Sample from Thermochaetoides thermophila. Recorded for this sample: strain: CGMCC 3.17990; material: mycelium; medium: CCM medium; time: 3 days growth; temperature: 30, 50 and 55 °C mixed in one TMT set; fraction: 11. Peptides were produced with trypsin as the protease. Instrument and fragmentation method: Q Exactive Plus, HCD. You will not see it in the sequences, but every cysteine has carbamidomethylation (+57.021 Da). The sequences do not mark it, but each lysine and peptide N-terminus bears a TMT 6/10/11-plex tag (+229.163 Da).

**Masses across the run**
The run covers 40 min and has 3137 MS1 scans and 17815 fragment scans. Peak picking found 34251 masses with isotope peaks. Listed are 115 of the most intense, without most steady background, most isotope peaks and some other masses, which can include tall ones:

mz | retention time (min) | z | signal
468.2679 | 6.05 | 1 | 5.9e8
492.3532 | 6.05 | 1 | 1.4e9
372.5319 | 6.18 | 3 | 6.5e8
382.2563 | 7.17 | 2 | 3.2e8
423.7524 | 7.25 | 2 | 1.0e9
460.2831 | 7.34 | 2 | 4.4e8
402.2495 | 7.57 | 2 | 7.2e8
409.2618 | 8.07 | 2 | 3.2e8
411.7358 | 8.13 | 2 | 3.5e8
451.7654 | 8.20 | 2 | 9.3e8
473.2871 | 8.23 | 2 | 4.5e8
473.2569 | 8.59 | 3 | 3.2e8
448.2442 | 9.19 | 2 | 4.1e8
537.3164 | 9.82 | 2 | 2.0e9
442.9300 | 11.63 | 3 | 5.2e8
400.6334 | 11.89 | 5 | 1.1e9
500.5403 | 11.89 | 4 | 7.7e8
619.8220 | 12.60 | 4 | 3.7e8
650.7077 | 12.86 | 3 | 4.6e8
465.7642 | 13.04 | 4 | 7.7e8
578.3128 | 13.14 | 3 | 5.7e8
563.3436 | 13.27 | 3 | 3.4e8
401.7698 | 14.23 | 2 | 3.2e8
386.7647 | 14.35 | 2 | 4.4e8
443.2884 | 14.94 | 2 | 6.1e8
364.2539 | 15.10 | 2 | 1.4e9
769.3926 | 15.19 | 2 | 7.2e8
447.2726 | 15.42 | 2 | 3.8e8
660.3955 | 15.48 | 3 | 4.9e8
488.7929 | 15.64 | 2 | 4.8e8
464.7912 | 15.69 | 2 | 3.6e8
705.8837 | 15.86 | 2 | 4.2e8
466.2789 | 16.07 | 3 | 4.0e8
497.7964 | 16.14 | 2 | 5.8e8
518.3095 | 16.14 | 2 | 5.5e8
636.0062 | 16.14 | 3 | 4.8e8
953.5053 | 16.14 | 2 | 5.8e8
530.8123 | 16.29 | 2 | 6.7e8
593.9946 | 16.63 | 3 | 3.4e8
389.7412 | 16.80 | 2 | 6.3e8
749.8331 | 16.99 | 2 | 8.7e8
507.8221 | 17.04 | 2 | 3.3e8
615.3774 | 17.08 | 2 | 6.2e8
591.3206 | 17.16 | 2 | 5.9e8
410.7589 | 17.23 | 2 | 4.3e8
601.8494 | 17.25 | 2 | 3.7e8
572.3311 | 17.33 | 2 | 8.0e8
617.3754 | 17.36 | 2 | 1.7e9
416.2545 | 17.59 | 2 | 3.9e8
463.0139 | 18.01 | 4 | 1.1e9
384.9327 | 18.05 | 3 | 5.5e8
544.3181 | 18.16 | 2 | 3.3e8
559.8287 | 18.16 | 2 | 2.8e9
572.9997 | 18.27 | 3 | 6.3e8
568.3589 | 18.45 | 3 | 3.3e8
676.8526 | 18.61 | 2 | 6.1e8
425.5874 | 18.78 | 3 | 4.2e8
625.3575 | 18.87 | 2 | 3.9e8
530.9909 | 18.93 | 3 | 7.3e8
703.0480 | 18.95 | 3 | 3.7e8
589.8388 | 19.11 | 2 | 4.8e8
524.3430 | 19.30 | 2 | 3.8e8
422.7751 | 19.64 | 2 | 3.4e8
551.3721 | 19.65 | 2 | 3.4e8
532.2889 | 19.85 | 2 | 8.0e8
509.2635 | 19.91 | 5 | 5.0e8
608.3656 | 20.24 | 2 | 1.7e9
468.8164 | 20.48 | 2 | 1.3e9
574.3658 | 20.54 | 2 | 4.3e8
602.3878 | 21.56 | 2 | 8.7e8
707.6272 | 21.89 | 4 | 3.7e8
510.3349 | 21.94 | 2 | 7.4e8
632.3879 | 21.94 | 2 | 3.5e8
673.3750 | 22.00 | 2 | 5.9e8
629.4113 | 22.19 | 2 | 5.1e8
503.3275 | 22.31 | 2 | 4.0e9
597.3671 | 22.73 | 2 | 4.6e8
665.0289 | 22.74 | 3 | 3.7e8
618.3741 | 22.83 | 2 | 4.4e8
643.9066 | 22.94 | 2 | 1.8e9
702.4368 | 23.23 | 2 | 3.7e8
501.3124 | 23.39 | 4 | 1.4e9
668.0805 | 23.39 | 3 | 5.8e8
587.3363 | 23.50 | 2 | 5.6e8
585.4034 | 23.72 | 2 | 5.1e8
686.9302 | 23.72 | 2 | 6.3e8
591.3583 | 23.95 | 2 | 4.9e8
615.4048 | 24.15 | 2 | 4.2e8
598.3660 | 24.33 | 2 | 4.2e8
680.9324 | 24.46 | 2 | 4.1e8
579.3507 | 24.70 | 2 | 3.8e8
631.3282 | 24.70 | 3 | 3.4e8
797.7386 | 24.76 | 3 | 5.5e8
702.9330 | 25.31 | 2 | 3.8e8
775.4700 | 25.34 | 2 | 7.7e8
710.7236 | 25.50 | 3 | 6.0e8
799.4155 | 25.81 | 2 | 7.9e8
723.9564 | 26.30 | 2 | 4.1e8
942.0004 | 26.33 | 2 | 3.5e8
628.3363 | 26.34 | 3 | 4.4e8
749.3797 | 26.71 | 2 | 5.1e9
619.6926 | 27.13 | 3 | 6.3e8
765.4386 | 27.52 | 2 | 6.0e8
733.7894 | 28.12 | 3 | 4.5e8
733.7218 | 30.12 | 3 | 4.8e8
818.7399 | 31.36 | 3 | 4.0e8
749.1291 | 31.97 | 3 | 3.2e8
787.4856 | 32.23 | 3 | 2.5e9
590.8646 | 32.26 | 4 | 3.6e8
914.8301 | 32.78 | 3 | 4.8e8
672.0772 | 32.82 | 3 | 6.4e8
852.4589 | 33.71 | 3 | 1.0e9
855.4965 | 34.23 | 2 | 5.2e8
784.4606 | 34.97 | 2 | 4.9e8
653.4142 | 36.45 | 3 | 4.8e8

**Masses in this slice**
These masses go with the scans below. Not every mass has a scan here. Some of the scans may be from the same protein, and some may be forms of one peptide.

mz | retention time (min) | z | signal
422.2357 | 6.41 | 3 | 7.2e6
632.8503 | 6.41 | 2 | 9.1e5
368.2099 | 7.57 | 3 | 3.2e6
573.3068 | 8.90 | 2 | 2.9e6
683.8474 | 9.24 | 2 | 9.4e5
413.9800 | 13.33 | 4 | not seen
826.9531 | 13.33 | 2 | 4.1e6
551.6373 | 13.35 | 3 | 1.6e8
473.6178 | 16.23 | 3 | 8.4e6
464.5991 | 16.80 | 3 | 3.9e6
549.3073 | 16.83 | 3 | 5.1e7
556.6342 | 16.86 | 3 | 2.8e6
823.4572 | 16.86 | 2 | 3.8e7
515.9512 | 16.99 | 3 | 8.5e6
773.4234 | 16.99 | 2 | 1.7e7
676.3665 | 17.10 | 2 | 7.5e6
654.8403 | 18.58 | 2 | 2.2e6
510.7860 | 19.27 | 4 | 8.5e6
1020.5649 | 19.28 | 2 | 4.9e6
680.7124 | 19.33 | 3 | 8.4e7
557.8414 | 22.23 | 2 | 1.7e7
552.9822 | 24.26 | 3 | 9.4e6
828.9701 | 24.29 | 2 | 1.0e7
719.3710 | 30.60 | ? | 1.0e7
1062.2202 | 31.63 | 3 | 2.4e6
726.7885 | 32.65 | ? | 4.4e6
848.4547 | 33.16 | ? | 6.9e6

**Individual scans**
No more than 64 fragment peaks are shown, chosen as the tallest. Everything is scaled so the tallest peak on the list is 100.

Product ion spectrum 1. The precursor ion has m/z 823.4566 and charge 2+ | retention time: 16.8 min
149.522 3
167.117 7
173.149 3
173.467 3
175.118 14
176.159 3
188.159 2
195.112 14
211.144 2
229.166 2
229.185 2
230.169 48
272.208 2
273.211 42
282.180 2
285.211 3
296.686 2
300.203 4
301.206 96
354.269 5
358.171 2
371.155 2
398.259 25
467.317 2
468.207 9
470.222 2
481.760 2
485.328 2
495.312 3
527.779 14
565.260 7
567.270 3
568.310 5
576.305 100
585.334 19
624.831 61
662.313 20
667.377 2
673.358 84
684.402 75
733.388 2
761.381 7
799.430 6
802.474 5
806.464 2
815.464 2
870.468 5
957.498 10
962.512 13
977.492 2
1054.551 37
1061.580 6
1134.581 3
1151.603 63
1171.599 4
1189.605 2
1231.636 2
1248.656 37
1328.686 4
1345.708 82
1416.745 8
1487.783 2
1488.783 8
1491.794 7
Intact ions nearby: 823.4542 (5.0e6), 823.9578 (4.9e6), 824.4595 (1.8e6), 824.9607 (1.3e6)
Assignments: 175.12 is y_1, 585.33 is y_5, 684.40 is y_6, 799.43 is y_7, 870.47 is y_8, 957.50 is y_9, 1054.55 is y_10, 527.78 is y_10²⁺, 1151.60 is y_11, 576.31 is y_11²⁺, 1248.66 is y_12, 624.83 is y_12²⁺, 1345.71 is y_13, 673.36 is y_13²⁺, 301.21 is b_1, 398.26 is b_2, 495.31 is b_3, 962.51 is b_8, 1061.58 is b_9, 358.17 is y_3-NH3, 568.31 is y_5-NH3, 667.38 is y_6-NH3, 1134.58 is y_11-NH3, 1231.64 is y_12-NH3, 1328.69 is y_13-NH3, 273.21 is a_1, 467.32 is a_3, 167.12 is internal PP-CO, 195.11 is internal PP, 211.14 is internal PL, 282.18 is internal PLA, 371.16 is internal PSAD, 468.21 is internal PPSAD, 470.22 is internal PSADV, 565.26 is internal PPPSAD, 230.17 is cleaved tag
Rank 1: APPPPSADVPLAER
Reliability: high

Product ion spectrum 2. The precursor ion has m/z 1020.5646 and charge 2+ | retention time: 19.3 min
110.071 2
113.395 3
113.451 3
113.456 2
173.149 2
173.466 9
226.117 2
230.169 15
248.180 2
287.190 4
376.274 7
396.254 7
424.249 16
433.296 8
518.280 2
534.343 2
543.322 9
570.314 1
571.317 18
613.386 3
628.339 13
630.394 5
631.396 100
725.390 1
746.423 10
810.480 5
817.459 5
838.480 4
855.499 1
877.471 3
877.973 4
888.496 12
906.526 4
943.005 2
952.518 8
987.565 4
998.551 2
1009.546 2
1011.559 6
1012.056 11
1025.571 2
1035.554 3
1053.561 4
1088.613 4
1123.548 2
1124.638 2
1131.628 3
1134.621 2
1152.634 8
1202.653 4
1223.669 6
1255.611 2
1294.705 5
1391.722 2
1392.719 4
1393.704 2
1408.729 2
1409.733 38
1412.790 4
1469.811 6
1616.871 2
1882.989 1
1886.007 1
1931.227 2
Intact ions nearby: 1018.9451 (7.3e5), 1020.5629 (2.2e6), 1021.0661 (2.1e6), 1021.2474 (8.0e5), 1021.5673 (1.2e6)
Assignments: 376.27 is y_1, 433.30 is y_2, 534.34 is y_3, 631.40 is y_4, 746.42 is y_5, 817.46 is y_6, 888.50 is y_7, 987.57 is y_8, 1088.61 is y_9, 1202.65 is y_10, 1412.79 is y_12, 1469.81 is y_13, 1616.87 is y_14, 877.47 is y_15²⁺, 287.19 is b_1, 424.25 is b_2, 571.32 is b_3, 628.34 is b_4, 725.39 is b_5, 838.48 is b_6, 952.52 is b_7, 1053.56 is b_8, 1152.63 is b_9, 1223.67 is b_10, 1294.71 is b_11, 1409.73 is b_12, 613.39 is y_4-H2O, 1035.55 is b_8-H2O, 518.28 is b_8-H2O²⁺, 1134.62 is b_9-H2O, 1391.72 is b_12-H2O, 396.25 is a_2, 543.32 is a_3, 810.48 is a_6, 1025.57 is a_8, 1124.64 is a_9, 1011.56 is p-H2O²⁺, 1012.06 is p-NH3²⁺, 110.07 is immonium H, 230.17 is cleaved tag, 877.97 is y_15²⁺ isotope, 1392.72 is b_12-H2O isotope
Rank 1: GHFGPLNTVAADPTGK
Reliability: high

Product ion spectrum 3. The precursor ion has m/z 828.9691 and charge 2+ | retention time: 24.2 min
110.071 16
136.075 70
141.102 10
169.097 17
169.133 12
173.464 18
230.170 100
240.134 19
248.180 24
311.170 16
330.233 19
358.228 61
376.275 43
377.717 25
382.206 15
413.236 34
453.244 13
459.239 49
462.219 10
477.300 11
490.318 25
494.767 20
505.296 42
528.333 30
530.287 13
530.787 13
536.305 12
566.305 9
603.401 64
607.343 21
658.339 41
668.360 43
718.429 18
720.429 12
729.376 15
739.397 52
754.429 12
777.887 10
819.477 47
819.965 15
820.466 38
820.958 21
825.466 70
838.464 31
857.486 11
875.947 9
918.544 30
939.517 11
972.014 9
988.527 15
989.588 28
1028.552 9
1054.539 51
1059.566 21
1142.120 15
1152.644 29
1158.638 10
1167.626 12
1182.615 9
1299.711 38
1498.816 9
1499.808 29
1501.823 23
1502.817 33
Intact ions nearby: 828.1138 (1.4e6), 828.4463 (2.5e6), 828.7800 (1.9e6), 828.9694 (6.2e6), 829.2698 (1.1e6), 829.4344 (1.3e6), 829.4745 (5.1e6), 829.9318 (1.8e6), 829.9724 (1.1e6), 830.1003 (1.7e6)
Assignments: 376.28 is y_1, 490.32 is y_2, 603.40 is y_3, 718.43 is y_4, 819.48 is y_5, 918.54 is y_6, 989.59 is y_7, 1152.64 is y_8, 1299.71 is y_9, 358.23 is b_1, 505.30 is b_2, 668.36 is b_3, 739.40 is b_4, 838.46 is b_5, 939.52 is b_6, 1054.54 is b_7, 1167.63 is b_8, 330.23 is a_1, 477.30 is a_2, 819.97 is p-H2O²⁺, 136.08 is immonium Y, 230.17 is cleaved tag
Rank 1: QFYAVTDLNK
Reliability: high

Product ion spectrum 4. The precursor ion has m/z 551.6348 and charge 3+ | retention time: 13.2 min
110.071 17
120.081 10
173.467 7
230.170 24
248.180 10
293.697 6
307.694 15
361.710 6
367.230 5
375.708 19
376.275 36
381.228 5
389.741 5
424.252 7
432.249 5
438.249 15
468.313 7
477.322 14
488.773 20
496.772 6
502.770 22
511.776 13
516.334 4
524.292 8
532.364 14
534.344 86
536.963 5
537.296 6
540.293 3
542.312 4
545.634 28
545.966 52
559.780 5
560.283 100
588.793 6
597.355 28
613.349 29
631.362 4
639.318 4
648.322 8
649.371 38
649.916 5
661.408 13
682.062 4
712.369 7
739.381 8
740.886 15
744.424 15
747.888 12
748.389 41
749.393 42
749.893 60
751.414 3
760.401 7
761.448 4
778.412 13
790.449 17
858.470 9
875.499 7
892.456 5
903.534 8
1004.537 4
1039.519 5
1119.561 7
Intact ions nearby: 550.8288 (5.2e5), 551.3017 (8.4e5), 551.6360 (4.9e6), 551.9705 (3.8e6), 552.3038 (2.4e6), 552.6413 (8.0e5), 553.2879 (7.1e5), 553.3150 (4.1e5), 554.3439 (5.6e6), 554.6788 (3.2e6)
Assignments: 376.28 is y_1, 477.32 is y_2, 534.34 is y_3, 649.37 is y_4, 778.41 is y_5, 892.46 is y_6, 1039.52 is y_7, 307.69 is b_3²⁺, 761.45 is b_4, 381.23 is b_4²⁺, 875.50 is b_5, 438.25 is b_5²⁺, 1004.54 is b_6, 502.77 is b_6²⁺, 1119.56 is b_7, 560.28 is b_7²⁺, 588.79 is b_8²⁺, 639.32 is b_9²⁺, 516.33 is y_3-H2O, 631.36 is y_4-H2O, 760.40 is y_5-H2O, 468.31 is b_2-NH3, 597.36 is b_3-NH3, 744.42 is b_4-NH3, 858.47 is b_5-NH3, 545.63 is p-H2O³⁺, 545.97 is p-NH3³⁺, 120.08 is immonium F, 230.17 is cleaved tag
Rank 1: RVEFNEDGTK
Reliability: high

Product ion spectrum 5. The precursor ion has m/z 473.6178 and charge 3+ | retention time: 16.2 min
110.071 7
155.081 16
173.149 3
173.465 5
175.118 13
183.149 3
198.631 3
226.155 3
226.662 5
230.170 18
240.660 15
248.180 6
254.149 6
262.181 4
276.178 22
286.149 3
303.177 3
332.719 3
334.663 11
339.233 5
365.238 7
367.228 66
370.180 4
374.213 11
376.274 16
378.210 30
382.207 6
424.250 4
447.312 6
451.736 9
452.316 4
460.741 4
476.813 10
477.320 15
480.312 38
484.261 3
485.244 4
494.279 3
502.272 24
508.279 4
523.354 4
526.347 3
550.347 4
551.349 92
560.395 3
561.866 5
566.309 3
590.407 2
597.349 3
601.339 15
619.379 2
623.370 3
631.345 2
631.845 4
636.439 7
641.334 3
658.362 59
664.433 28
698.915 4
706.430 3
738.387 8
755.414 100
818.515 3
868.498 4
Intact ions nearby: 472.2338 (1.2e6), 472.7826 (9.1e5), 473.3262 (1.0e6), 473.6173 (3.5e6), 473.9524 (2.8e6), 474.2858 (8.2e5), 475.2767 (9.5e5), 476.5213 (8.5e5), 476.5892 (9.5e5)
Assignments: 175.12 is y_1, 303.18 is y_2, 374.21 is y_3, 502.27 is y_4, 601.34 is y_5, 658.36 is y_6, 755.41 is y_7, 378.21 is y_7²⁺, 868.50 is y_8, 367.23 is b_1, 480.31 is b_2, 240.66 is b_2²⁺, 551.35 is b_3, 276.18 is b_3²⁺, 664.43 is b_4, 332.72 is b_4²⁺, 286.15 is y_2-NH3, 484.26 is y_4-H2O, 485.24 is y_4-NH3, 641.33 is y_6-NH3, 738.39 is y_7-NH3, 339.23 is a_1, 452.32 is a_2, 523.35 is a_3, 636.44 is a_4, 155.08 is internal PG, 254.15 is internal PGV, 382.21 is internal PGVQ, 110.07 is immonium H, 230.17 is cleaved tag
Rank 1: HIALPGVQAQR
Reliability: high

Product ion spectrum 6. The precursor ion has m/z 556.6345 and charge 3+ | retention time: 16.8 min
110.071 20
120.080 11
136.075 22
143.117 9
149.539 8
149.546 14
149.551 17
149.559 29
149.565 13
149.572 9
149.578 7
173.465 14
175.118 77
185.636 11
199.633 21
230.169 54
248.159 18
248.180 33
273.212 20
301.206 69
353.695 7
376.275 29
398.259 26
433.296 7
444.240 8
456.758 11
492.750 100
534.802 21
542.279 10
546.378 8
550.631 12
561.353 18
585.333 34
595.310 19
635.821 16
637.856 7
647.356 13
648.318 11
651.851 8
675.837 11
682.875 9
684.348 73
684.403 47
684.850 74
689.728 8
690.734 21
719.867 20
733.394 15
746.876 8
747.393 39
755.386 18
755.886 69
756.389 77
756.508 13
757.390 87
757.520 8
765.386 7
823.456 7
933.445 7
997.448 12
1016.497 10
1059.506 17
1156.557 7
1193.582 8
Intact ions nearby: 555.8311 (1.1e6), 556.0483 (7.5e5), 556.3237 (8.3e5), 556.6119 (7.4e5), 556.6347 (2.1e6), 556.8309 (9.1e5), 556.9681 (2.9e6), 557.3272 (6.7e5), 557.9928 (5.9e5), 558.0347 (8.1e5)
Assignments: 175.12 is y_1, 585.33 is y_5, 684.40 is y_6, 635.82 is y_12²⁺, 684.35 is y_13²⁺, 301.21 is b_1, 398.26 is b_2, 1059.51 is y_10-NH3, 1156.56 is y_11-NH3, 675.84 is y_13-NH3²⁺, 273.21 is a_1, 550.63 is p-H2O³⁺, 230.17 is cleaved tag, 684.85 is y_13²⁺ isotope
Rank 1: APPPPSADVPLAER with a sodium ion in place of a proton (+21.982 Da); the site is not settled
Reliability: low

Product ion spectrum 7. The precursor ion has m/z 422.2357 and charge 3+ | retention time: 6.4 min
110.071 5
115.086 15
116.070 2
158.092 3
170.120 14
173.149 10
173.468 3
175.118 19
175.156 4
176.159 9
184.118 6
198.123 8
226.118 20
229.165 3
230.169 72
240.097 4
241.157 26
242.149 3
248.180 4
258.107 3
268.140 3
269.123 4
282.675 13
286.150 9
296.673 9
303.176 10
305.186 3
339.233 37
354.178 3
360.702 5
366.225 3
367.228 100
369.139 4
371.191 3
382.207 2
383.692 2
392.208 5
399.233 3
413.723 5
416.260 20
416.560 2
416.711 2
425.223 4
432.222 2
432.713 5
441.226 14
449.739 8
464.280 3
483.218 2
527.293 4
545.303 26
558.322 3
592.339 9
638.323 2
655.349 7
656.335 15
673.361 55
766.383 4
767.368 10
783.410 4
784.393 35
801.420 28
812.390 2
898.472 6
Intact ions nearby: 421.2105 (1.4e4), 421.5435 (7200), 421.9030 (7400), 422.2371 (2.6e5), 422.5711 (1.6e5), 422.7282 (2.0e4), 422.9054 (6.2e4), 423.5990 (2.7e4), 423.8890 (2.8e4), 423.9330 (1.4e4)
Assignments: 175.12 is y_1, 303.18 is y_2, 416.26 is y_3, 545.30 is y_4, 673.36 is y_5, 801.42 is y_6, 898.47 is y_7, 449.74 is y_7²⁺, 367.23 is b_1, 184.12 is b_1²⁺, 464.28 is b_2, 592.34 is b_3, 296.67 is b_3²⁺, 360.70 is b_4²⁺, 425.22 is b_5²⁺, 158.09 is y_1-NH3, 286.15 is y_2-NH3, 399.23 is y_3-NH3, 527.29 is y_4-H2O, 655.35 is y_5-H2O, 656.34 is y_5-NH3, 783.41 is y_6-H2O, 784.39 is y_6-NH3, 392.21 is y_6-H2O²⁺, 441.23 is y_7-NH3²⁺, 416.71 is b_5-NH3²⁺, 339.23 is a_1, 416.56 is p-NH3³⁺, 198.12 is internal PQ-CO, 226.12 is internal PQ, 240.10 is internal QE-H2O, 242.15 is internal LQ, 258.11 is internal QE, 354.18 is internal PQQ, 371.19 is internal QEL, 483.22 is internal PQQE, 110.07 is immonium H, 230.17 is cleaved tag
Rank 1: HPQQELQR
Reliability: high

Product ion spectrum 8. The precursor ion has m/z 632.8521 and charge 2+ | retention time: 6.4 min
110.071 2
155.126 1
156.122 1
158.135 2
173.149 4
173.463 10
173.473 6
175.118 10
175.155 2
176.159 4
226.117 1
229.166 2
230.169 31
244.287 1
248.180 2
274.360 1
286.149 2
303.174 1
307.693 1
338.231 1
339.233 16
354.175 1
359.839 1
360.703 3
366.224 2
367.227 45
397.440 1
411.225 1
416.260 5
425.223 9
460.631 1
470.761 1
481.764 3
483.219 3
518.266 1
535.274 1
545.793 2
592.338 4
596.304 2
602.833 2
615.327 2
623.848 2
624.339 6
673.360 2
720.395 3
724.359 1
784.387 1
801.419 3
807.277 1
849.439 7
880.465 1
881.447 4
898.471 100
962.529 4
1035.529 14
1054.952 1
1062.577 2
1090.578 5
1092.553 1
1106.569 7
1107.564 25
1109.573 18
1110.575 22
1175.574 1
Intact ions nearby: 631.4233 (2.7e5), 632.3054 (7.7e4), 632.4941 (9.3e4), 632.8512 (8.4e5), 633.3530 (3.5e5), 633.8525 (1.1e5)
Same neutral mass as scan 7, at another charge and at about the same time. Shared peaks include scan 7's b_4²⁺, b_5²⁺, y_1, y_2, y_3, y_5, y_6 and y_7.
Assignments: 175.12 is y_1, 303.17 is y_2, 416.26 is y_3, 673.36 is y_5, 801.42 is y_6, 898.47 is y_7, 367.23 is b_1, 592.34 is b_3, 720.40 is b_4, 360.70 is b_4²⁺, 849.44 is b_5, 425.22 is b_5²⁺, 962.53 is b_6, 481.76 is b_6²⁺, 1090.58 is b_7, 545.79 is b_7²⁺, 286.15 is y_2-NH3, 784.39 is y_6-NH3, 880.47 is y_7-H2O, 881.45 is y_7-NH3, 339.23 is a_1, 623.85 is p-H2O²⁺, 624.34 is p-NH3²⁺, 226.12 is internal PQ, 354.18 is internal PQQ, 483.22 is internal PQQE, 596.30 is internal PQQEL, 724.36 is internal PQQELQ, 110.07 is immonium H, 230.17 is cleaved tag
Rank 1: HPQQELQR
Reliability: high

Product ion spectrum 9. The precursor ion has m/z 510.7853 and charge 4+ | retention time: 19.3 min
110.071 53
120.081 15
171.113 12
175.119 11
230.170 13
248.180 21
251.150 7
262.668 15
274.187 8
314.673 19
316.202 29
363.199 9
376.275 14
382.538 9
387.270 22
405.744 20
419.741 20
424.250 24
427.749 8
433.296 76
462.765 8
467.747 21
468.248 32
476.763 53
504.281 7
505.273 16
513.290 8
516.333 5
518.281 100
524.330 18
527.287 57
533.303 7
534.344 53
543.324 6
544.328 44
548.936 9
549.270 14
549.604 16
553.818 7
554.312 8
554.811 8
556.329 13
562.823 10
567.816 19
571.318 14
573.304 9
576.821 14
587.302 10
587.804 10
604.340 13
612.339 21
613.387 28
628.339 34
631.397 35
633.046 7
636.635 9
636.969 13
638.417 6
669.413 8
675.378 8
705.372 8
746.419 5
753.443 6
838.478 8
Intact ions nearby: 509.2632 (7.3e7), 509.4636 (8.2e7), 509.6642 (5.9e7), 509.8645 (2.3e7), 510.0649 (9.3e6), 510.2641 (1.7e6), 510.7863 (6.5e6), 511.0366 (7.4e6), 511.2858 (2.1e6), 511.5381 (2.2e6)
Same neutral mass as scan 2, at another charge and at about the same time. Recurring here: that scan's b_3, b_4, b_6, y_1, y_2, y_3, y_4 and y_5.
Assignments: 376.28 is y_1, 433.30 is y_2, 534.34 is y_3, 631.40 is y_4, 316.20 is y_4²⁺, 746.42 is y_5, 424.25 is b_2, 571.32 is b_3, 628.34 is b_4, 314.67 is b_4²⁺, 363.20 is b_5²⁺, 838.48 is b_6, 419.74 is b_6²⁺, 476.76 is b_7²⁺, 527.29 is b_8²⁺, 576.82 is b_9²⁺, 612.34 is b_10²⁺, 705.37 is b_12²⁺, 516.33 is y_3-H2O, 613.39 is y_4-H2O, 468.25 is b_7-NH3²⁺, 518.28 is b_8-H2O²⁺, 567.82 is b_9-H2O²⁺, 543.32 is a_3, 171.11 is internal VA, 110.07 is immonium H, 120.08 is immonium F, 230.17 is cleaved tag
Rank 1: GHFGPLNTVAADPTGK
Reliability: high

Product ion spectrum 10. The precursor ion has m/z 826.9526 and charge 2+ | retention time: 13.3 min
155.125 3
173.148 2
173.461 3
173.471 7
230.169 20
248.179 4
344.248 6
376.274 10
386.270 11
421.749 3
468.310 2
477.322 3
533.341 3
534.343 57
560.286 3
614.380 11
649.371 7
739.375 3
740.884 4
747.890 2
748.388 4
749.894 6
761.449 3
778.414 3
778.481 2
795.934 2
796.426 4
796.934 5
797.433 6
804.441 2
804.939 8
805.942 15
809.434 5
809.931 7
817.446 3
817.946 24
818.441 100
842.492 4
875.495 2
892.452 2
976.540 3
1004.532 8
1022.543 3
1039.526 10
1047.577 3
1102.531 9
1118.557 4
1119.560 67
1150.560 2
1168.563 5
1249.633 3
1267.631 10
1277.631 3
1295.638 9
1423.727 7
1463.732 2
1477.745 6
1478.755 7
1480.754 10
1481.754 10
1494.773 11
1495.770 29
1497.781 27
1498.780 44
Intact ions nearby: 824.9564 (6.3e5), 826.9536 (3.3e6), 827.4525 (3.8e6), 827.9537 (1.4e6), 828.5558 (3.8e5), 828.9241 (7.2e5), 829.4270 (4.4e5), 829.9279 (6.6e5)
The same neutral mass as scan 4, at another charge and at about the same time. Recurring here: scan 4's b_7²⁺, y_1, y_2, y_3, y_4, y_5, y_6 and y_7.
Assignments: 376.27 is y_1, 477.32 is y_2, 534.34 is y_3, 649.37 is y_4, 778.41 is y_5, 892.45 is y_6, 1039.53 is y_7, 1168.56 is y_8, 1267.63 is y_9, 386.27 is b_1, 614.38 is b_3, 761.45 is b_4, 875.50 is b_5, 1004.53 is b_6, 1119.56 is b_7, 560.29 is b_7²⁺, 1277.63 is b_9, 1150.56 is y_8-H2O, 1249.63 is y_9-H2O, 468.31 is b_2-NH3, 1102.53 is b_7-NH3, 976.54 is a_6, 817.95 is p-H2O²⁺, 818.44 is p-NH3²⁺, 230.17 is cleaved tag
Rank 1: RVEFNEDGTK
Reliability: high

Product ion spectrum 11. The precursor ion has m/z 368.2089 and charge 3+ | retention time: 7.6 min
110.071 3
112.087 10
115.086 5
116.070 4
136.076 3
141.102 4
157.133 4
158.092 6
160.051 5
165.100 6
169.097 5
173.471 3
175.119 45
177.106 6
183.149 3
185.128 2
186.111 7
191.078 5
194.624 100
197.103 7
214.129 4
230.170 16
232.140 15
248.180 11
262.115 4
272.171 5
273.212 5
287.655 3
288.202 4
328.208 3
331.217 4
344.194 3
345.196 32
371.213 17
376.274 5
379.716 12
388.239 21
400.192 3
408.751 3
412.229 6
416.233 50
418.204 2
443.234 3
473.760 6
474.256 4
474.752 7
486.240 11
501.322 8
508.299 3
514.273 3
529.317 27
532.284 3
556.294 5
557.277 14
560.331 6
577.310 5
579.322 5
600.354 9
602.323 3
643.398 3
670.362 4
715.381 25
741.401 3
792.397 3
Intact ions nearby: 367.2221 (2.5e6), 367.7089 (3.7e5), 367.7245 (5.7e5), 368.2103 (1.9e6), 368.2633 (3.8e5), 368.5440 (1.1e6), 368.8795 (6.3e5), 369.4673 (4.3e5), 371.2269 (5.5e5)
Assignments: 175.12 is y_1, 331.22 is y_2, 388.24 is y_3, 194.62 is y_3²⁺, 287.66 is y_5²⁺, 344.19 is y_6²⁺, 379.72 is y_7²⁺, 345.20 is b_1, 416.23 is b_2, 529.32 is b_3, 600.35 is b_4, 715.38 is b_5, 158.09 is y_1-NH3, 371.21 is y_3-NH3, 186.11 is y_3-NH3²⁺, 486.24 is y_4-NH3, 556.29 is y_5-H2O, 557.28 is y_5-NH3, 670.36 is y_6-NH3, 741.40 is y_7-NH3, 501.32 is a_3, 157.13 is internal AL-CO, 185.13 is internal AL, 214.13 is internal GR, 400.19 is internal ADGR, 112.09 is immonium R-NH3, 230.17 is cleaved tag
Rank 1: DALADGRR
Reliability: high

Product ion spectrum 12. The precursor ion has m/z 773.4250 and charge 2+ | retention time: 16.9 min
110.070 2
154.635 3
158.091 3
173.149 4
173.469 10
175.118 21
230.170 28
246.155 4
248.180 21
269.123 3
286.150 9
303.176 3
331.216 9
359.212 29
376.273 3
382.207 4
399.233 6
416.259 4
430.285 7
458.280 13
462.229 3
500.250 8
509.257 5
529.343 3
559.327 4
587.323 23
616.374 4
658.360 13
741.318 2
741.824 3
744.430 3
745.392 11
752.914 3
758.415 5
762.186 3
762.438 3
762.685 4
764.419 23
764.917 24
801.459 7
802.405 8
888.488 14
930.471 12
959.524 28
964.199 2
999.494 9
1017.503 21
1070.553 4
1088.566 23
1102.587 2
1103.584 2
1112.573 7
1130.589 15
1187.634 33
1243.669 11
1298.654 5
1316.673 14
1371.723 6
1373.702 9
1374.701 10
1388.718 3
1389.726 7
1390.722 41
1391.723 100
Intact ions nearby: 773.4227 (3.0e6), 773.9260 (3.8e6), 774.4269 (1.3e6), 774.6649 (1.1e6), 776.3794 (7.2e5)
Assignments: 175.12 is y_1, 303.18 is y_2, 416.26 is y_3, 529.34 is y_4, 616.37 is y_5, 744.43 is y_6, 801.46 is y_7, 888.49 is y_8, 959.52 is y_9, 1088.57 is y_10, 1187.63 is y_11, 359.21 is b_1, 458.28 is b_2, 587.32 is b_3, 658.36 is b_4, 745.39 is b_5, 802.41 is b_6, 930.47 is b_7, 1017.50 is b_8, 1130.59 is b_9, 1243.67 is b_10, 1371.72 is b_11, 158.09 is y_1-NH3, 286.15 is y_2-NH3, 399.23 is y_3-NH3, 1070.55 is y_10-H2O, 999.49 is b_8-H2O, 1112.57 is b_9-H2O, 331.22 is a_1, 430.29 is a_2, 559.33 is a_3, 1102.59 is a_9, 764.42 is p-H2O²⁺, 764.92 is p-NH3²⁺, 230.17 is cleaved tag, 1103.58 is a_9 isotope
Rank 1: EVEASGQSLLQR
Reliability: high

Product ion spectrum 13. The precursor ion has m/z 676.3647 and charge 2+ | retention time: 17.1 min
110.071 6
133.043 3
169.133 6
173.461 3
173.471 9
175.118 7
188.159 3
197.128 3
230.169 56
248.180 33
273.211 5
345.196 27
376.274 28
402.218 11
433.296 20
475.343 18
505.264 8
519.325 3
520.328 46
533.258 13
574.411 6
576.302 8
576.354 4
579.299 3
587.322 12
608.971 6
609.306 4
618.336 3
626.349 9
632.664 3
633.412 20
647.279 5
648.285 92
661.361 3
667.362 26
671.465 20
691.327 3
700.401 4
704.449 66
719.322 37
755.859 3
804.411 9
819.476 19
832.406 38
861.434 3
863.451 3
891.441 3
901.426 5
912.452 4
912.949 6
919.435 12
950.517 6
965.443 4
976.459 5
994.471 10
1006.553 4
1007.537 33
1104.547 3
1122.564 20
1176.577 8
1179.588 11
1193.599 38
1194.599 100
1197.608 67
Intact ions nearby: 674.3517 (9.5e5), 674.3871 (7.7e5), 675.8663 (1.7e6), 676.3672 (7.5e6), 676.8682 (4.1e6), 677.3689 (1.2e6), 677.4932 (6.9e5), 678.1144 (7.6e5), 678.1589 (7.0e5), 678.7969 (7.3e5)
Assignments: 376.27 is y_1, 433.30 is y_2, 520.33 is y_3, 633.41 is y_4, 704.45 is y_5, 819.48 is y_6, 950.52 is y_7, 1007.54 is y_8, 345.20 is b_1, 402.22 is b_2, 533.26 is b_3, 648.29 is b_4, 719.32 is b_5, 832.41 is b_6, 919.44 is b_7, 976.46 is b_8, 901.43 is b_7-H2O, 505.26 is a_3, 691.33 is a_5, 804.41 is a_6, 891.44 is a_7, 667.36 is p-H2O²⁺, 230.17 is cleaved tag
Rank 1: DGMDAISGK
Reliability: high

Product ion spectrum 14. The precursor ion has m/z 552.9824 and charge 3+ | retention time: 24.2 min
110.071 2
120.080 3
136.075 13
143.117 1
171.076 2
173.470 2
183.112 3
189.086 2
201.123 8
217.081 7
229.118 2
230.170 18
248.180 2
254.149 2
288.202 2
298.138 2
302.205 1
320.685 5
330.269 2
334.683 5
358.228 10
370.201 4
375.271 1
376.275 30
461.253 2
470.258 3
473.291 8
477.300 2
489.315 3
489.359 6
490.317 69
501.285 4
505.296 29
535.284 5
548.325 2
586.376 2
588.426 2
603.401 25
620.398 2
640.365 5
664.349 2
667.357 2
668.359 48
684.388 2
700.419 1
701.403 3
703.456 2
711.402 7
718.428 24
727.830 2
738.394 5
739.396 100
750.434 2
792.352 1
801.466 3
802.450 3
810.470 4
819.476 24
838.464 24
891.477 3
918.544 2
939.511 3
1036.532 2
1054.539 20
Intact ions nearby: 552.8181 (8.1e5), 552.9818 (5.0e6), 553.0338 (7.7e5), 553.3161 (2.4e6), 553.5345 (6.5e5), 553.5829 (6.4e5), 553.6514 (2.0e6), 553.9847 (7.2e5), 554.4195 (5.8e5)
Same neutral mass as scan 3, in a different charge state and at about the same time. Recurring here: that scan's b_6, b_7, y_1, y_2, y_3, y_4, y_5 and y_6.
Assignments: 376.28 is y_1, 490.32 is y_2, 603.40 is y_3, 302.21 is y_3²⁺, 718.43 is y_4, 819.48 is y_5, 918.54 is y_6, 358.23 is b_1, 505.30 is b_2, 668.36 is b_3, 739.40 is b_4, 838.46 is b_5, 939.51 is b_6, 1054.54 is b_7, 473.29 is y_2-NH3, 586.38 is y_3-NH3, 700.42 is y_4-H2O, 701.40 is y_4-NH3, 801.47 is y_5-H2O, 802.45 is y_5-NH3, 1036.53 is b_7-H2O, 477.30 is a_2, 640.37 is a_3, 711.40 is a_4, 810.47 is a_5, 183.11 is internal VT-H2O, 189.09 is internal TD-CO, 201.12 is internal VT, 217.08 is internal TD, 229.12 is internal DL, 120.08 is immonium F, 136.08 is immonium Y, 230.17 is cleaved tag
Rank 1: QFYAVTDLNK
Reliability: high

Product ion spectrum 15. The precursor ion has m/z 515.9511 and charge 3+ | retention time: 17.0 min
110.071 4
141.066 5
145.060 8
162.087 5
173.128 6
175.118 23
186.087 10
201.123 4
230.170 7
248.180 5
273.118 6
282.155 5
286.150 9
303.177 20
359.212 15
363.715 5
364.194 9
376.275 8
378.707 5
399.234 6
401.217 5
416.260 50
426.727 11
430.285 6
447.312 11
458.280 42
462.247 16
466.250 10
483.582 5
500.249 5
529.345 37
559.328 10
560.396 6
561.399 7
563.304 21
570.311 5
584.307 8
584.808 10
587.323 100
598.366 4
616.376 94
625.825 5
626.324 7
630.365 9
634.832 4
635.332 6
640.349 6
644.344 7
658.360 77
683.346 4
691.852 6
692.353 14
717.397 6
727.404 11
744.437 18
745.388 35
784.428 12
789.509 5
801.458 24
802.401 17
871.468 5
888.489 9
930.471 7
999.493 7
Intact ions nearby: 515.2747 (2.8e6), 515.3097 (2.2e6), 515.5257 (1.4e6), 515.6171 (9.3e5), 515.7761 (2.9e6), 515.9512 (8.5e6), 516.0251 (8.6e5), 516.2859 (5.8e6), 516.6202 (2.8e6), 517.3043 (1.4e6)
Same neutral mass as scan 12, in a different charge state and at about the same time. The peaks in common include that scan's y_1, y_2, y_3, y_4, y_5, y_6, y_7 and y_8.
Assignments: 175.12 is y_1, 303.18 is y_2, 416.26 is y_3, 529.35 is y_4, 616.38 is y_5, 744.44 is y_6, 801.46 is y_7, 888.49 is y_8, 359.21 is b_1, 458.28 is b_2, 587.32 is b_3, 658.36 is b_4, 745.39 is b_5, 930.47 is b_7, 286.15 is y_2-NH3, 399.23 is y_3-NH3, 598.37 is y_5-H2O, 727.40 is y_6-NH3, 363.72 is y_6-H2O²⁺, 784.43 is y_7-NH3, 871.47 is y_8-NH3, 640.35 is b_4-H2O, 999.49 is b_8-H2O, 430.29 is a_2, 559.33 is a_3, 630.37 is a_4, 717.40 is a_5, 145.06 is internal SG, 173.13 is internal SL-CO, 186.09 is internal GQ, 201.12 is internal SL, 273.12 is internal SGQ, 230.17 is cleaved tag
Rank 1: EVEASGQSLLQR
Reliability: high

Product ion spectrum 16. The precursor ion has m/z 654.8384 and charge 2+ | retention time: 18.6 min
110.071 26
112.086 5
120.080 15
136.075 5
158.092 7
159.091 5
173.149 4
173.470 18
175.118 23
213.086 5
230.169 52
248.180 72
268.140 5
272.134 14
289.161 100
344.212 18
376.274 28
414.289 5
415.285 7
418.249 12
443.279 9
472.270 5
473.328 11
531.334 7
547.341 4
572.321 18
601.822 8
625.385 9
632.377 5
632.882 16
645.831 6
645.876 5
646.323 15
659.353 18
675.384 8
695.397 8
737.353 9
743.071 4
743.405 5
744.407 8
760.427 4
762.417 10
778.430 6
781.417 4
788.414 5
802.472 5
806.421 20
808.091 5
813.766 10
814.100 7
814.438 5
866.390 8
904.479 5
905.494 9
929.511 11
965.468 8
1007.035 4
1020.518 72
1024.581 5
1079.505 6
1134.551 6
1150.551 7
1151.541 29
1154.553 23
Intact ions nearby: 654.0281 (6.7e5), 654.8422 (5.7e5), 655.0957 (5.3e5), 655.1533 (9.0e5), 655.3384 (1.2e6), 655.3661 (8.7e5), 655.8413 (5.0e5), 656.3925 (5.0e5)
Assignments: 175.12 is y_1, 289.16 is y_2, 737.35 is y_6, 866.39 is y_7, 965.47 is y_8, 344.21 is b_1, 443.28 is b_2, 572.32 is b_3, 659.35 is b_4, 806.42 is b_5, 905.49 is b_6, 1020.52 is b_7, 1134.55 is b_8, 158.09 is y_1-NH3, 272.13 is y_2-NH3, 788.41 is b_5-H2O, 415.29 is a_2, 778.43 is a_5, 645.83 is p-H2O²⁺, 646.32 is p-NH3²⁺, 112.09 is immonium R-NH3, 120.08 is immonium F, 230.17 is cleaved tag
Rank 1: NVESFVN[Deamidated]NR
Reliability: high

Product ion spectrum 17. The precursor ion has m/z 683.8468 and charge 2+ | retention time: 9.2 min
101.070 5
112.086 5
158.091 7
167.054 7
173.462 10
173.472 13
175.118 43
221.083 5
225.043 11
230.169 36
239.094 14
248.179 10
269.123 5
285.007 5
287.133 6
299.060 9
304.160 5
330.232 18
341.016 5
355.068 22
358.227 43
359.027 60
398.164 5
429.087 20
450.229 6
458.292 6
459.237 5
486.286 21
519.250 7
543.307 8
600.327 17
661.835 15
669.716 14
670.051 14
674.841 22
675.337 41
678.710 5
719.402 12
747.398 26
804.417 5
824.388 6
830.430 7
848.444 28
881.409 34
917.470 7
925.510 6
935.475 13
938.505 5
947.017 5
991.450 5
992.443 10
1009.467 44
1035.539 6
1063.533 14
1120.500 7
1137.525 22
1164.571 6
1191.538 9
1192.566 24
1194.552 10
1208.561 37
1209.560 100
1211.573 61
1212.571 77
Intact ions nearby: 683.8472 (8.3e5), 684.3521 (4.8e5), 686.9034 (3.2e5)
Assignments: 175.12 is y_1, 304.16 is y_2, 519.25 is y_4, 824.39 is y_7, 881.41 is y_8, 1009.47 is y_9, 358.23 is b_1, 486.29 is b_2, 543.31 is b_3, 600.33 is b_4, 747.40 is b_5, 848.44 is b_6, 935.48 is b_7, 1063.53 is b_8, 1192.57 is b_9, 158.09 is y_1-NH3, 287.13 is y_2-NH3, 991.45 is y_9-H2O, 992.44 is y_9-NH3, 830.43 is b_6-H2O, 917.47 is b_7-H2O, 330.23 is a_1, 458.29 is a_2, 719.40 is a_5, 1035.54 is a_8, 674.84 is p-H2O²⁺, 675.34 is p-NH3²⁺, 101.07 is immonium Q, 112.09 is immonium R-NH3, 230.17 is cleaved tag
Rank 1: QQGGFTSQER
Reliability: high

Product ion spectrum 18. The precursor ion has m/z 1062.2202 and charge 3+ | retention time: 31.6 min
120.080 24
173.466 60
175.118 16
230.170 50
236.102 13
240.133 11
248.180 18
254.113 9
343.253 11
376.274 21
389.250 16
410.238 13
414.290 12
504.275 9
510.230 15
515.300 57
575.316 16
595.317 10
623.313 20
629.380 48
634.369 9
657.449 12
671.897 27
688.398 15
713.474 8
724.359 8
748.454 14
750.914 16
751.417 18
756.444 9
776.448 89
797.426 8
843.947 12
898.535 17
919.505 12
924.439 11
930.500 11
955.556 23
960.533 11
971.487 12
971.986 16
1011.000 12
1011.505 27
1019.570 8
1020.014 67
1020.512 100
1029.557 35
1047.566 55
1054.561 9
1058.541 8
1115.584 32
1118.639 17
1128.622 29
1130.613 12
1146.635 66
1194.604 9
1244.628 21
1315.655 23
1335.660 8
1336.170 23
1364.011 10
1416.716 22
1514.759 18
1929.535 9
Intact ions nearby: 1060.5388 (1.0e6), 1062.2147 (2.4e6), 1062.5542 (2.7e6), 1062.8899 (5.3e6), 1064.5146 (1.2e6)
Assignments: 175.12 is y_1, 389.25 is y_3, 504.28 is y_4, 575.32 is y_5, 688.40 is y_6, 898.54 is y_8, 955.56 is y_9, 1115.58 is y_10, 1244.63 is y_11, 1315.66 is y_12, 1416.72 is y_13, 971.49 is y_18²⁺, 1020.01 is y_19²⁺, 1335.66 is y_25²⁺, 343.25 is b_1, 414.29 is b_2, 629.38 is b_4, 776.45 is b_5, 960.53 is b_7, 1047.57 is b_8, 1146.64 is b_9, 1011.00 is y_19-H2O²⁺, 1011.51 is y_19-NH3²⁺, 1029.56 is b_8-H2O, 1128.62 is b_9-H2O, 748.45 is a_5, 1019.57 is a_8, 1118.64 is a_9, 510.23 is internal PPNSN, 623.31 is internal PPNSNL, 120.08 is immonium F, 230.17 is cleaved tag, 971.99 is y_18²⁺ isotope, 1020.51 is y_19²⁺ isotope, 1336.17 is y_25²⁺ isotope
Rank 1: IATNFPSSVPPNSNLTAECGPILADITR
Reliability: high

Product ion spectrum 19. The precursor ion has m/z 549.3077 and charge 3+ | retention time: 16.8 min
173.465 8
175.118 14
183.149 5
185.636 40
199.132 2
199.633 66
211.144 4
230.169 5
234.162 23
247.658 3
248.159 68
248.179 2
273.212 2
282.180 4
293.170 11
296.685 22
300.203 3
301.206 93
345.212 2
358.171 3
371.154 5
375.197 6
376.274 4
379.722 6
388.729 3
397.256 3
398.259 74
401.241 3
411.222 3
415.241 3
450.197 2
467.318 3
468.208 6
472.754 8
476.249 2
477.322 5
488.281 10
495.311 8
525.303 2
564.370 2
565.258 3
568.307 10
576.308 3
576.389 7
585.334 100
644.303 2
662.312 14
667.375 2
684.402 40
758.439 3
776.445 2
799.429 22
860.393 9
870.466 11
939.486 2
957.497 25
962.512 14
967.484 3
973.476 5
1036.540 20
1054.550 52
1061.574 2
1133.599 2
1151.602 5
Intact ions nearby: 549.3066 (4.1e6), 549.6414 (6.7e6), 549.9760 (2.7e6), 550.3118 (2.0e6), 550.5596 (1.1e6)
The same neutral mass as scan 1, in a different charge state and at about the same time. The peaks in common include that scan's y_5, y_6, y_7, y_8, y_9, y_10, y_11 and y_11²⁺.
Assignments: 175.12 is y_1, 375.20 is y_3, 488.28 is y_4, 585.33 is y_5, 293.17 is y_5²⁺, 684.40 is y_6, 799.43 is y_7, 870.47 is y_8, 957.50 is y_9, 1054.55 is y_10, 1151.60 is y_11, 576.31 is y_11²⁺, 301.21 is b_1, 398.26 is b_2, 495.31 is b_3, 776.45 is b_6, 962.51 is b_8, 1061.57 is b_9, 358.17 is y_3-NH3, 568.31 is y_5-NH3, 667.38 is y_6-NH3, 939.49 is y_9-H2O, 1036.54 is y_10-H2O, 1133.60 is y_11-H2O, 758.44 is b_6-H2O, 273.21 is a_1, 467.32 is a_3, 183.15 is internal PL-CO, 211.14 is internal PL, 282.18 is internal PLA, 371.15 is internal PSAD, 411.22 is internal PLAE, 468.21 is internal PPSAD, 476.25 is internal PPPPS, 565.26 is internal PPPSAD, 230.17 is cleaved tag
Rank 1: APPPPSADVPLAER
Reliability: high

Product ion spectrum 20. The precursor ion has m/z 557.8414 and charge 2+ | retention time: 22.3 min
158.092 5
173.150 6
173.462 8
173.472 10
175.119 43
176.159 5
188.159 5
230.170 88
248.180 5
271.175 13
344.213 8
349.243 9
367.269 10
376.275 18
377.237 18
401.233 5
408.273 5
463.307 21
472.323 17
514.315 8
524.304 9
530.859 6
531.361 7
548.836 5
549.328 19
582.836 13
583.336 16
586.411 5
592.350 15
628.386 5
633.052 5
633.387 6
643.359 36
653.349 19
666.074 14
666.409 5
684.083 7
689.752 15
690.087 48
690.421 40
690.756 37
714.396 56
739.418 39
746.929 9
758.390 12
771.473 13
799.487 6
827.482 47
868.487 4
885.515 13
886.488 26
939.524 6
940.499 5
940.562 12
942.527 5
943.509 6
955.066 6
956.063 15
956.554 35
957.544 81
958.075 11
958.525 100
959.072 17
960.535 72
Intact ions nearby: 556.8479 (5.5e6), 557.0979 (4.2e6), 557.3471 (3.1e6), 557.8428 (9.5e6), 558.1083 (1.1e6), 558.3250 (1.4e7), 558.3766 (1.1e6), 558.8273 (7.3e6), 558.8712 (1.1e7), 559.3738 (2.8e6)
Assignments: 175.12 is y_1, 472.32 is y_4, 771.47 is y_7, 344.21 is b_1, 401.23 is b_2, 514.32 is b_3, 643.36 is b_4, 714.40 is b_5, 827.48 is b_6, 940.56 is b_7, 158.09 is y_1-NH3, 271.18 is y_2-NH3, 377.24 is y_7-H2O²⁺, 799.49 is a_6, 548.84 is p-H2O²⁺, 549.33 is p-NH3²⁺, 230.17 is cleaved tag
Rank 1: NGLEAIIR
Reliability: high

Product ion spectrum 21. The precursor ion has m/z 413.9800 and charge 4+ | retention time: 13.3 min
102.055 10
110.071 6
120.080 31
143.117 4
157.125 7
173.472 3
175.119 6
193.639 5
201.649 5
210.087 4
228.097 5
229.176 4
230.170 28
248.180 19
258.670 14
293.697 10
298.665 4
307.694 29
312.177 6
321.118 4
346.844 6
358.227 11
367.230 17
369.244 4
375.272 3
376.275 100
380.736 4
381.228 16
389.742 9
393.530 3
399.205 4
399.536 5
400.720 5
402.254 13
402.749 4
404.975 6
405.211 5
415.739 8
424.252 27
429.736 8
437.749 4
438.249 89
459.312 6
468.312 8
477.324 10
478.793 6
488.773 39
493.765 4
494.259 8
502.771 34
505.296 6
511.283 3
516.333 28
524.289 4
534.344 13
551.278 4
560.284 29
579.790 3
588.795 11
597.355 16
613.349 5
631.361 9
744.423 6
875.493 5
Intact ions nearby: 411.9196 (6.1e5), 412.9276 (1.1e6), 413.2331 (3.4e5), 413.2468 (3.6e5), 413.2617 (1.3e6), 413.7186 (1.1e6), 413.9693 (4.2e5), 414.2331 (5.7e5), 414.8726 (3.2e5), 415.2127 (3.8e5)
Same neutral mass as scan 10, at another charge and at about the same time. Recurring here: scan 10's b_5, b_7²⁺, y_1, y_2 and y_3.
Assignments: 376.28 is y_1, 477.32 is y_2, 534.34 is y_3, 193.64 is b_1²⁺, 307.69 is b_3²⁺, 381.23 is b_4²⁺, 875.49 is b_5, 438.25 is b_5²⁺, 502.77 is b_6²⁺, 560.28 is b_7²⁺, 588.80 is b_8²⁺, 459.31 is y_2-H2O, 516.33 is y_3-H2O, 258.67 is y_3-H2O²⁺, 631.36 is y_4-H2O, 468.31 is b_2-NH3, 597.36 is b_3-NH3, 744.42 is b_4-NH3, 429.74 is b_5-NH3²⁺, 493.77 is b_6-H2O²⁺, 494.26 is b_6-NH3²⁺, 551.28 is b_7-H2O²⁺, 579.79 is b_8-H2O²⁺, 102.06 is immonium E, 120.08 is immonium F, 230.17 is cleaved tag
Rank 1: RVEFNEDGTK
Reliability: high

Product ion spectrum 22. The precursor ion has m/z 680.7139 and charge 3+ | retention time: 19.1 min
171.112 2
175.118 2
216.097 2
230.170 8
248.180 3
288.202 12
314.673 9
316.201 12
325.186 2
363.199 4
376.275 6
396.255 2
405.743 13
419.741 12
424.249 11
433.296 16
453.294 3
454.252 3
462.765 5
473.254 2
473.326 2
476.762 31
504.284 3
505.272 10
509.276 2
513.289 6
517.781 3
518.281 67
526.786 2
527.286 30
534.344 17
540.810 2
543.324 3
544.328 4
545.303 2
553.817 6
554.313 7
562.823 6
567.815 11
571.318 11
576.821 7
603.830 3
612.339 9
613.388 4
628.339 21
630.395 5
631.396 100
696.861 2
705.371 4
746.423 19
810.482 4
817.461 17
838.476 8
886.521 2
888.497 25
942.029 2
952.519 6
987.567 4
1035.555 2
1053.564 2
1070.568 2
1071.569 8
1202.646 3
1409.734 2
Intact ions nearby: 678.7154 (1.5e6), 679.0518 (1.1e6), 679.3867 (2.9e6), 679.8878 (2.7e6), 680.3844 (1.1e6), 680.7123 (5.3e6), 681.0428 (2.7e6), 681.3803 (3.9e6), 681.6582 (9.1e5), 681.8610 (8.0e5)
The same neutral mass as scan 2, at another charge and at about the same time. The peaks in common include that scan's y_2, y_3, y_4, y_5, y_6, y_7, y_8 and y_10.
Assignments: 376.28 is y_1, 433.30 is y_2, 534.34 is y_3, 631.40 is y_4, 316.20 is y_4²⁺, 746.42 is y_5, 817.46 is y_6, 888.50 is y_7, 987.57 is y_8, 1202.65 is y_10, 424.25 is b_2, 571.32 is b_3, 628.34 is b_4, 314.67 is b_4²⁺, 363.20 is b_5²⁺, 838.48 is b_6, 419.74 is b_6²⁺, 952.52 is b_7, 476.76 is b_7²⁺, 1053.56 is b_8, 527.29 is b_8²⁺, 576.82 is b_9²⁺, 612.34 is b_10²⁺, 1409.73 is b_12, 705.37 is b_12²⁺, 613.39 is y_4-H2O, 1035.56 is b_8-H2O, 518.28 is b_8-H2O²⁺, 567.82 is b_9-H2O²⁺, 603.83 is b_10-NH3²⁺, 696.86 is b_12-NH3²⁺, 396.26 is a_2, 543.32 is a_3, 810.48 is a_6, 171.11 is internal VA, 216.10 is internal NT, 325.19 is internal PLN, 230.17 is cleaved tag
Rank 1: GHFGPLNTVAADPTGK
Reliability: high

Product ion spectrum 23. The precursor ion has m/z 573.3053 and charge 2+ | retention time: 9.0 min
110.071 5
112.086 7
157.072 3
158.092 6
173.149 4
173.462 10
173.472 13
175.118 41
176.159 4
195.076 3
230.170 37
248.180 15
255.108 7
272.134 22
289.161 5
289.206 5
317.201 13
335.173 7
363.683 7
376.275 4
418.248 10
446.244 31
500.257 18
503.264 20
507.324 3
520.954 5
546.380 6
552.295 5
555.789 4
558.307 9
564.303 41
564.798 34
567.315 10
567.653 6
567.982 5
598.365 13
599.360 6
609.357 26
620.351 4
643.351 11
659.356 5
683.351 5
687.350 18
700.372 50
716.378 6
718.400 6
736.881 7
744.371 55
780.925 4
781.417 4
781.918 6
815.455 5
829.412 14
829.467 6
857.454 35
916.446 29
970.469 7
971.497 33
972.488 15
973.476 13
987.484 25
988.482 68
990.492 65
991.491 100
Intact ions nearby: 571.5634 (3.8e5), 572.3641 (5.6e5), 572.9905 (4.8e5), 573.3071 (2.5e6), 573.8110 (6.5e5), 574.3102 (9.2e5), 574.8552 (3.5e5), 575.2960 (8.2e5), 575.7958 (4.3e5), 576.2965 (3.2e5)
Assignments: 175.12 is y_1, 289.16 is y_2, 643.35 is y_6, 700.37 is y_7, 829.41 is y_8, 317.20 is b_1, 446.24 is b_2, 503.26 is b_3, 687.35 is b_5, 744.37 is b_6, 857.45 is b_7, 971.50 is b_8, 158.09 is y_1-NH3, 272.13 is y_2-NH3, 683.35 is y_7-NH3, 289.21 is a_1, 418.25 is a_2, 659.36 is a_5, 716.38 is a_6, 564.30 is p-H2O²⁺, 564.80 is p-NH3²⁺, 112.09 is immonium R-NH3, 230.17 is cleaved tag
Rank 1: SEGPSGLNR
Reliability: high

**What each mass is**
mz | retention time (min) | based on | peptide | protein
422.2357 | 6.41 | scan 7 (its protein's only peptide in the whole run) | HPQQELQR | Btz domain-containing protein (G0SE83) (rests on one peptide)
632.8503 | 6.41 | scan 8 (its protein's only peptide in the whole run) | HPQQELQR | Btz domain-containing protein (G0SE83) (rests on one peptide)
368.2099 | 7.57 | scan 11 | DALADGRR | RRM domain-containing protein (G0SBZ4)
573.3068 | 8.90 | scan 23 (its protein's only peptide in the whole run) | SEGPSGLNR | glutathione-specific gamma-glutamylcyclotransferase (G0S0F2) (rests on one peptide)
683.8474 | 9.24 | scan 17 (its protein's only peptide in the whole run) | QQGGFTSQER | DUF3835 domain-containing protein (G0SF46) (rests on one peptide)
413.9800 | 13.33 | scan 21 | RVEFNEDGTK | TIF34
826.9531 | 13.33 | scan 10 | RVEFNEDGTK | TIF34
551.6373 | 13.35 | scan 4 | RVEFNEDGTK | TIF34
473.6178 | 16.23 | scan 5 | HIALPGVQAQR | RRM domain-containing protein (G0SBZ4)
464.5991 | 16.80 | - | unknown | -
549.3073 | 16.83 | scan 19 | APPPPSADVPLAER | POM33
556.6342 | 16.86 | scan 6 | APPPPSADVPLAER with a sodium ion in place of a proton (+21.982 Da); the site is not settled (only a guess) | POM33, if the peptide is right
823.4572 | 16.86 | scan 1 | APPPPSADVPLAER | POM33
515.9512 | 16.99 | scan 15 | EVEASGQSLLQR | RRM domain-containing protein (G0SBZ4)
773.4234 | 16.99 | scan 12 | EVEASGQSLLQR | RRM domain-containing protein (G0SBZ4)
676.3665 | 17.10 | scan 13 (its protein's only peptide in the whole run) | DGMDAISGK | NOT2/NOT3/NOT5 C-terminal domain-containing protein (G0S5I2) (rests on one peptide)
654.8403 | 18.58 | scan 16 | NVESFVN[Deamidated]NR | BRO domain-containing protein 1 (G0S639)
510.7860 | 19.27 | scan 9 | GHFGPLNTVAADPTGK | TIF34
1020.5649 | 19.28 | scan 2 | GHFGPLNTVAADPTGK | TIF34
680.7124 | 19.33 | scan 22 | GHFGPLNTVAADPTGK | TIF34
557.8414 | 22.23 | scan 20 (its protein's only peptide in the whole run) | NGLEAIIR | Serine/threonine-protein phosphatase (G0S7H5) (rests on one peptide)
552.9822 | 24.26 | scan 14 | QFYAVTDLNK | POM33
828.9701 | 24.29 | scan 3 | QFYAVTDLNK | POM33
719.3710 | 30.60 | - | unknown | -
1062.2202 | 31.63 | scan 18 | IATNFPSSVPPNSNLTAECGPILADITR | BRO domain-containing protein 1 (G0S639)
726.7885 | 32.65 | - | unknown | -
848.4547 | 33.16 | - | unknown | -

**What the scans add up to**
- Scans 1, 3, 14 and 19: 2 peptides of Nucleoporin POM33 (POM33, G0S6T0, Chaetomium thermophilum). These scans cover residues 2-15 and 266-275 of its 287 residues. Scan 6 may belong here too.
- Scans 2, 4, 9, 10, 21 and 22: 2 peptides of Eukaryotic translation initiation factor 3 subunit I (TIF34, G0S9H3, Chaetomium thermophilum). These scans cover residues 98-107 and 286-301 of its 354 residues.
- Scans 5, 11, 12 and 15: 3 peptides of RRM domain-containing protein (CTHT_0055330, G0SBZ4, Chaetomium thermophilum). These scans cover residues 21-28, 151-162 and 280-290 of its 370 residues.
- Scans 16 and 18: 2 peptides of BRO domain-containing protein 1 (CTHT_0034070, G0S639, Chaetomium thermophilum). These scans cover residues 282-309 and 727-735 of its 963 residues.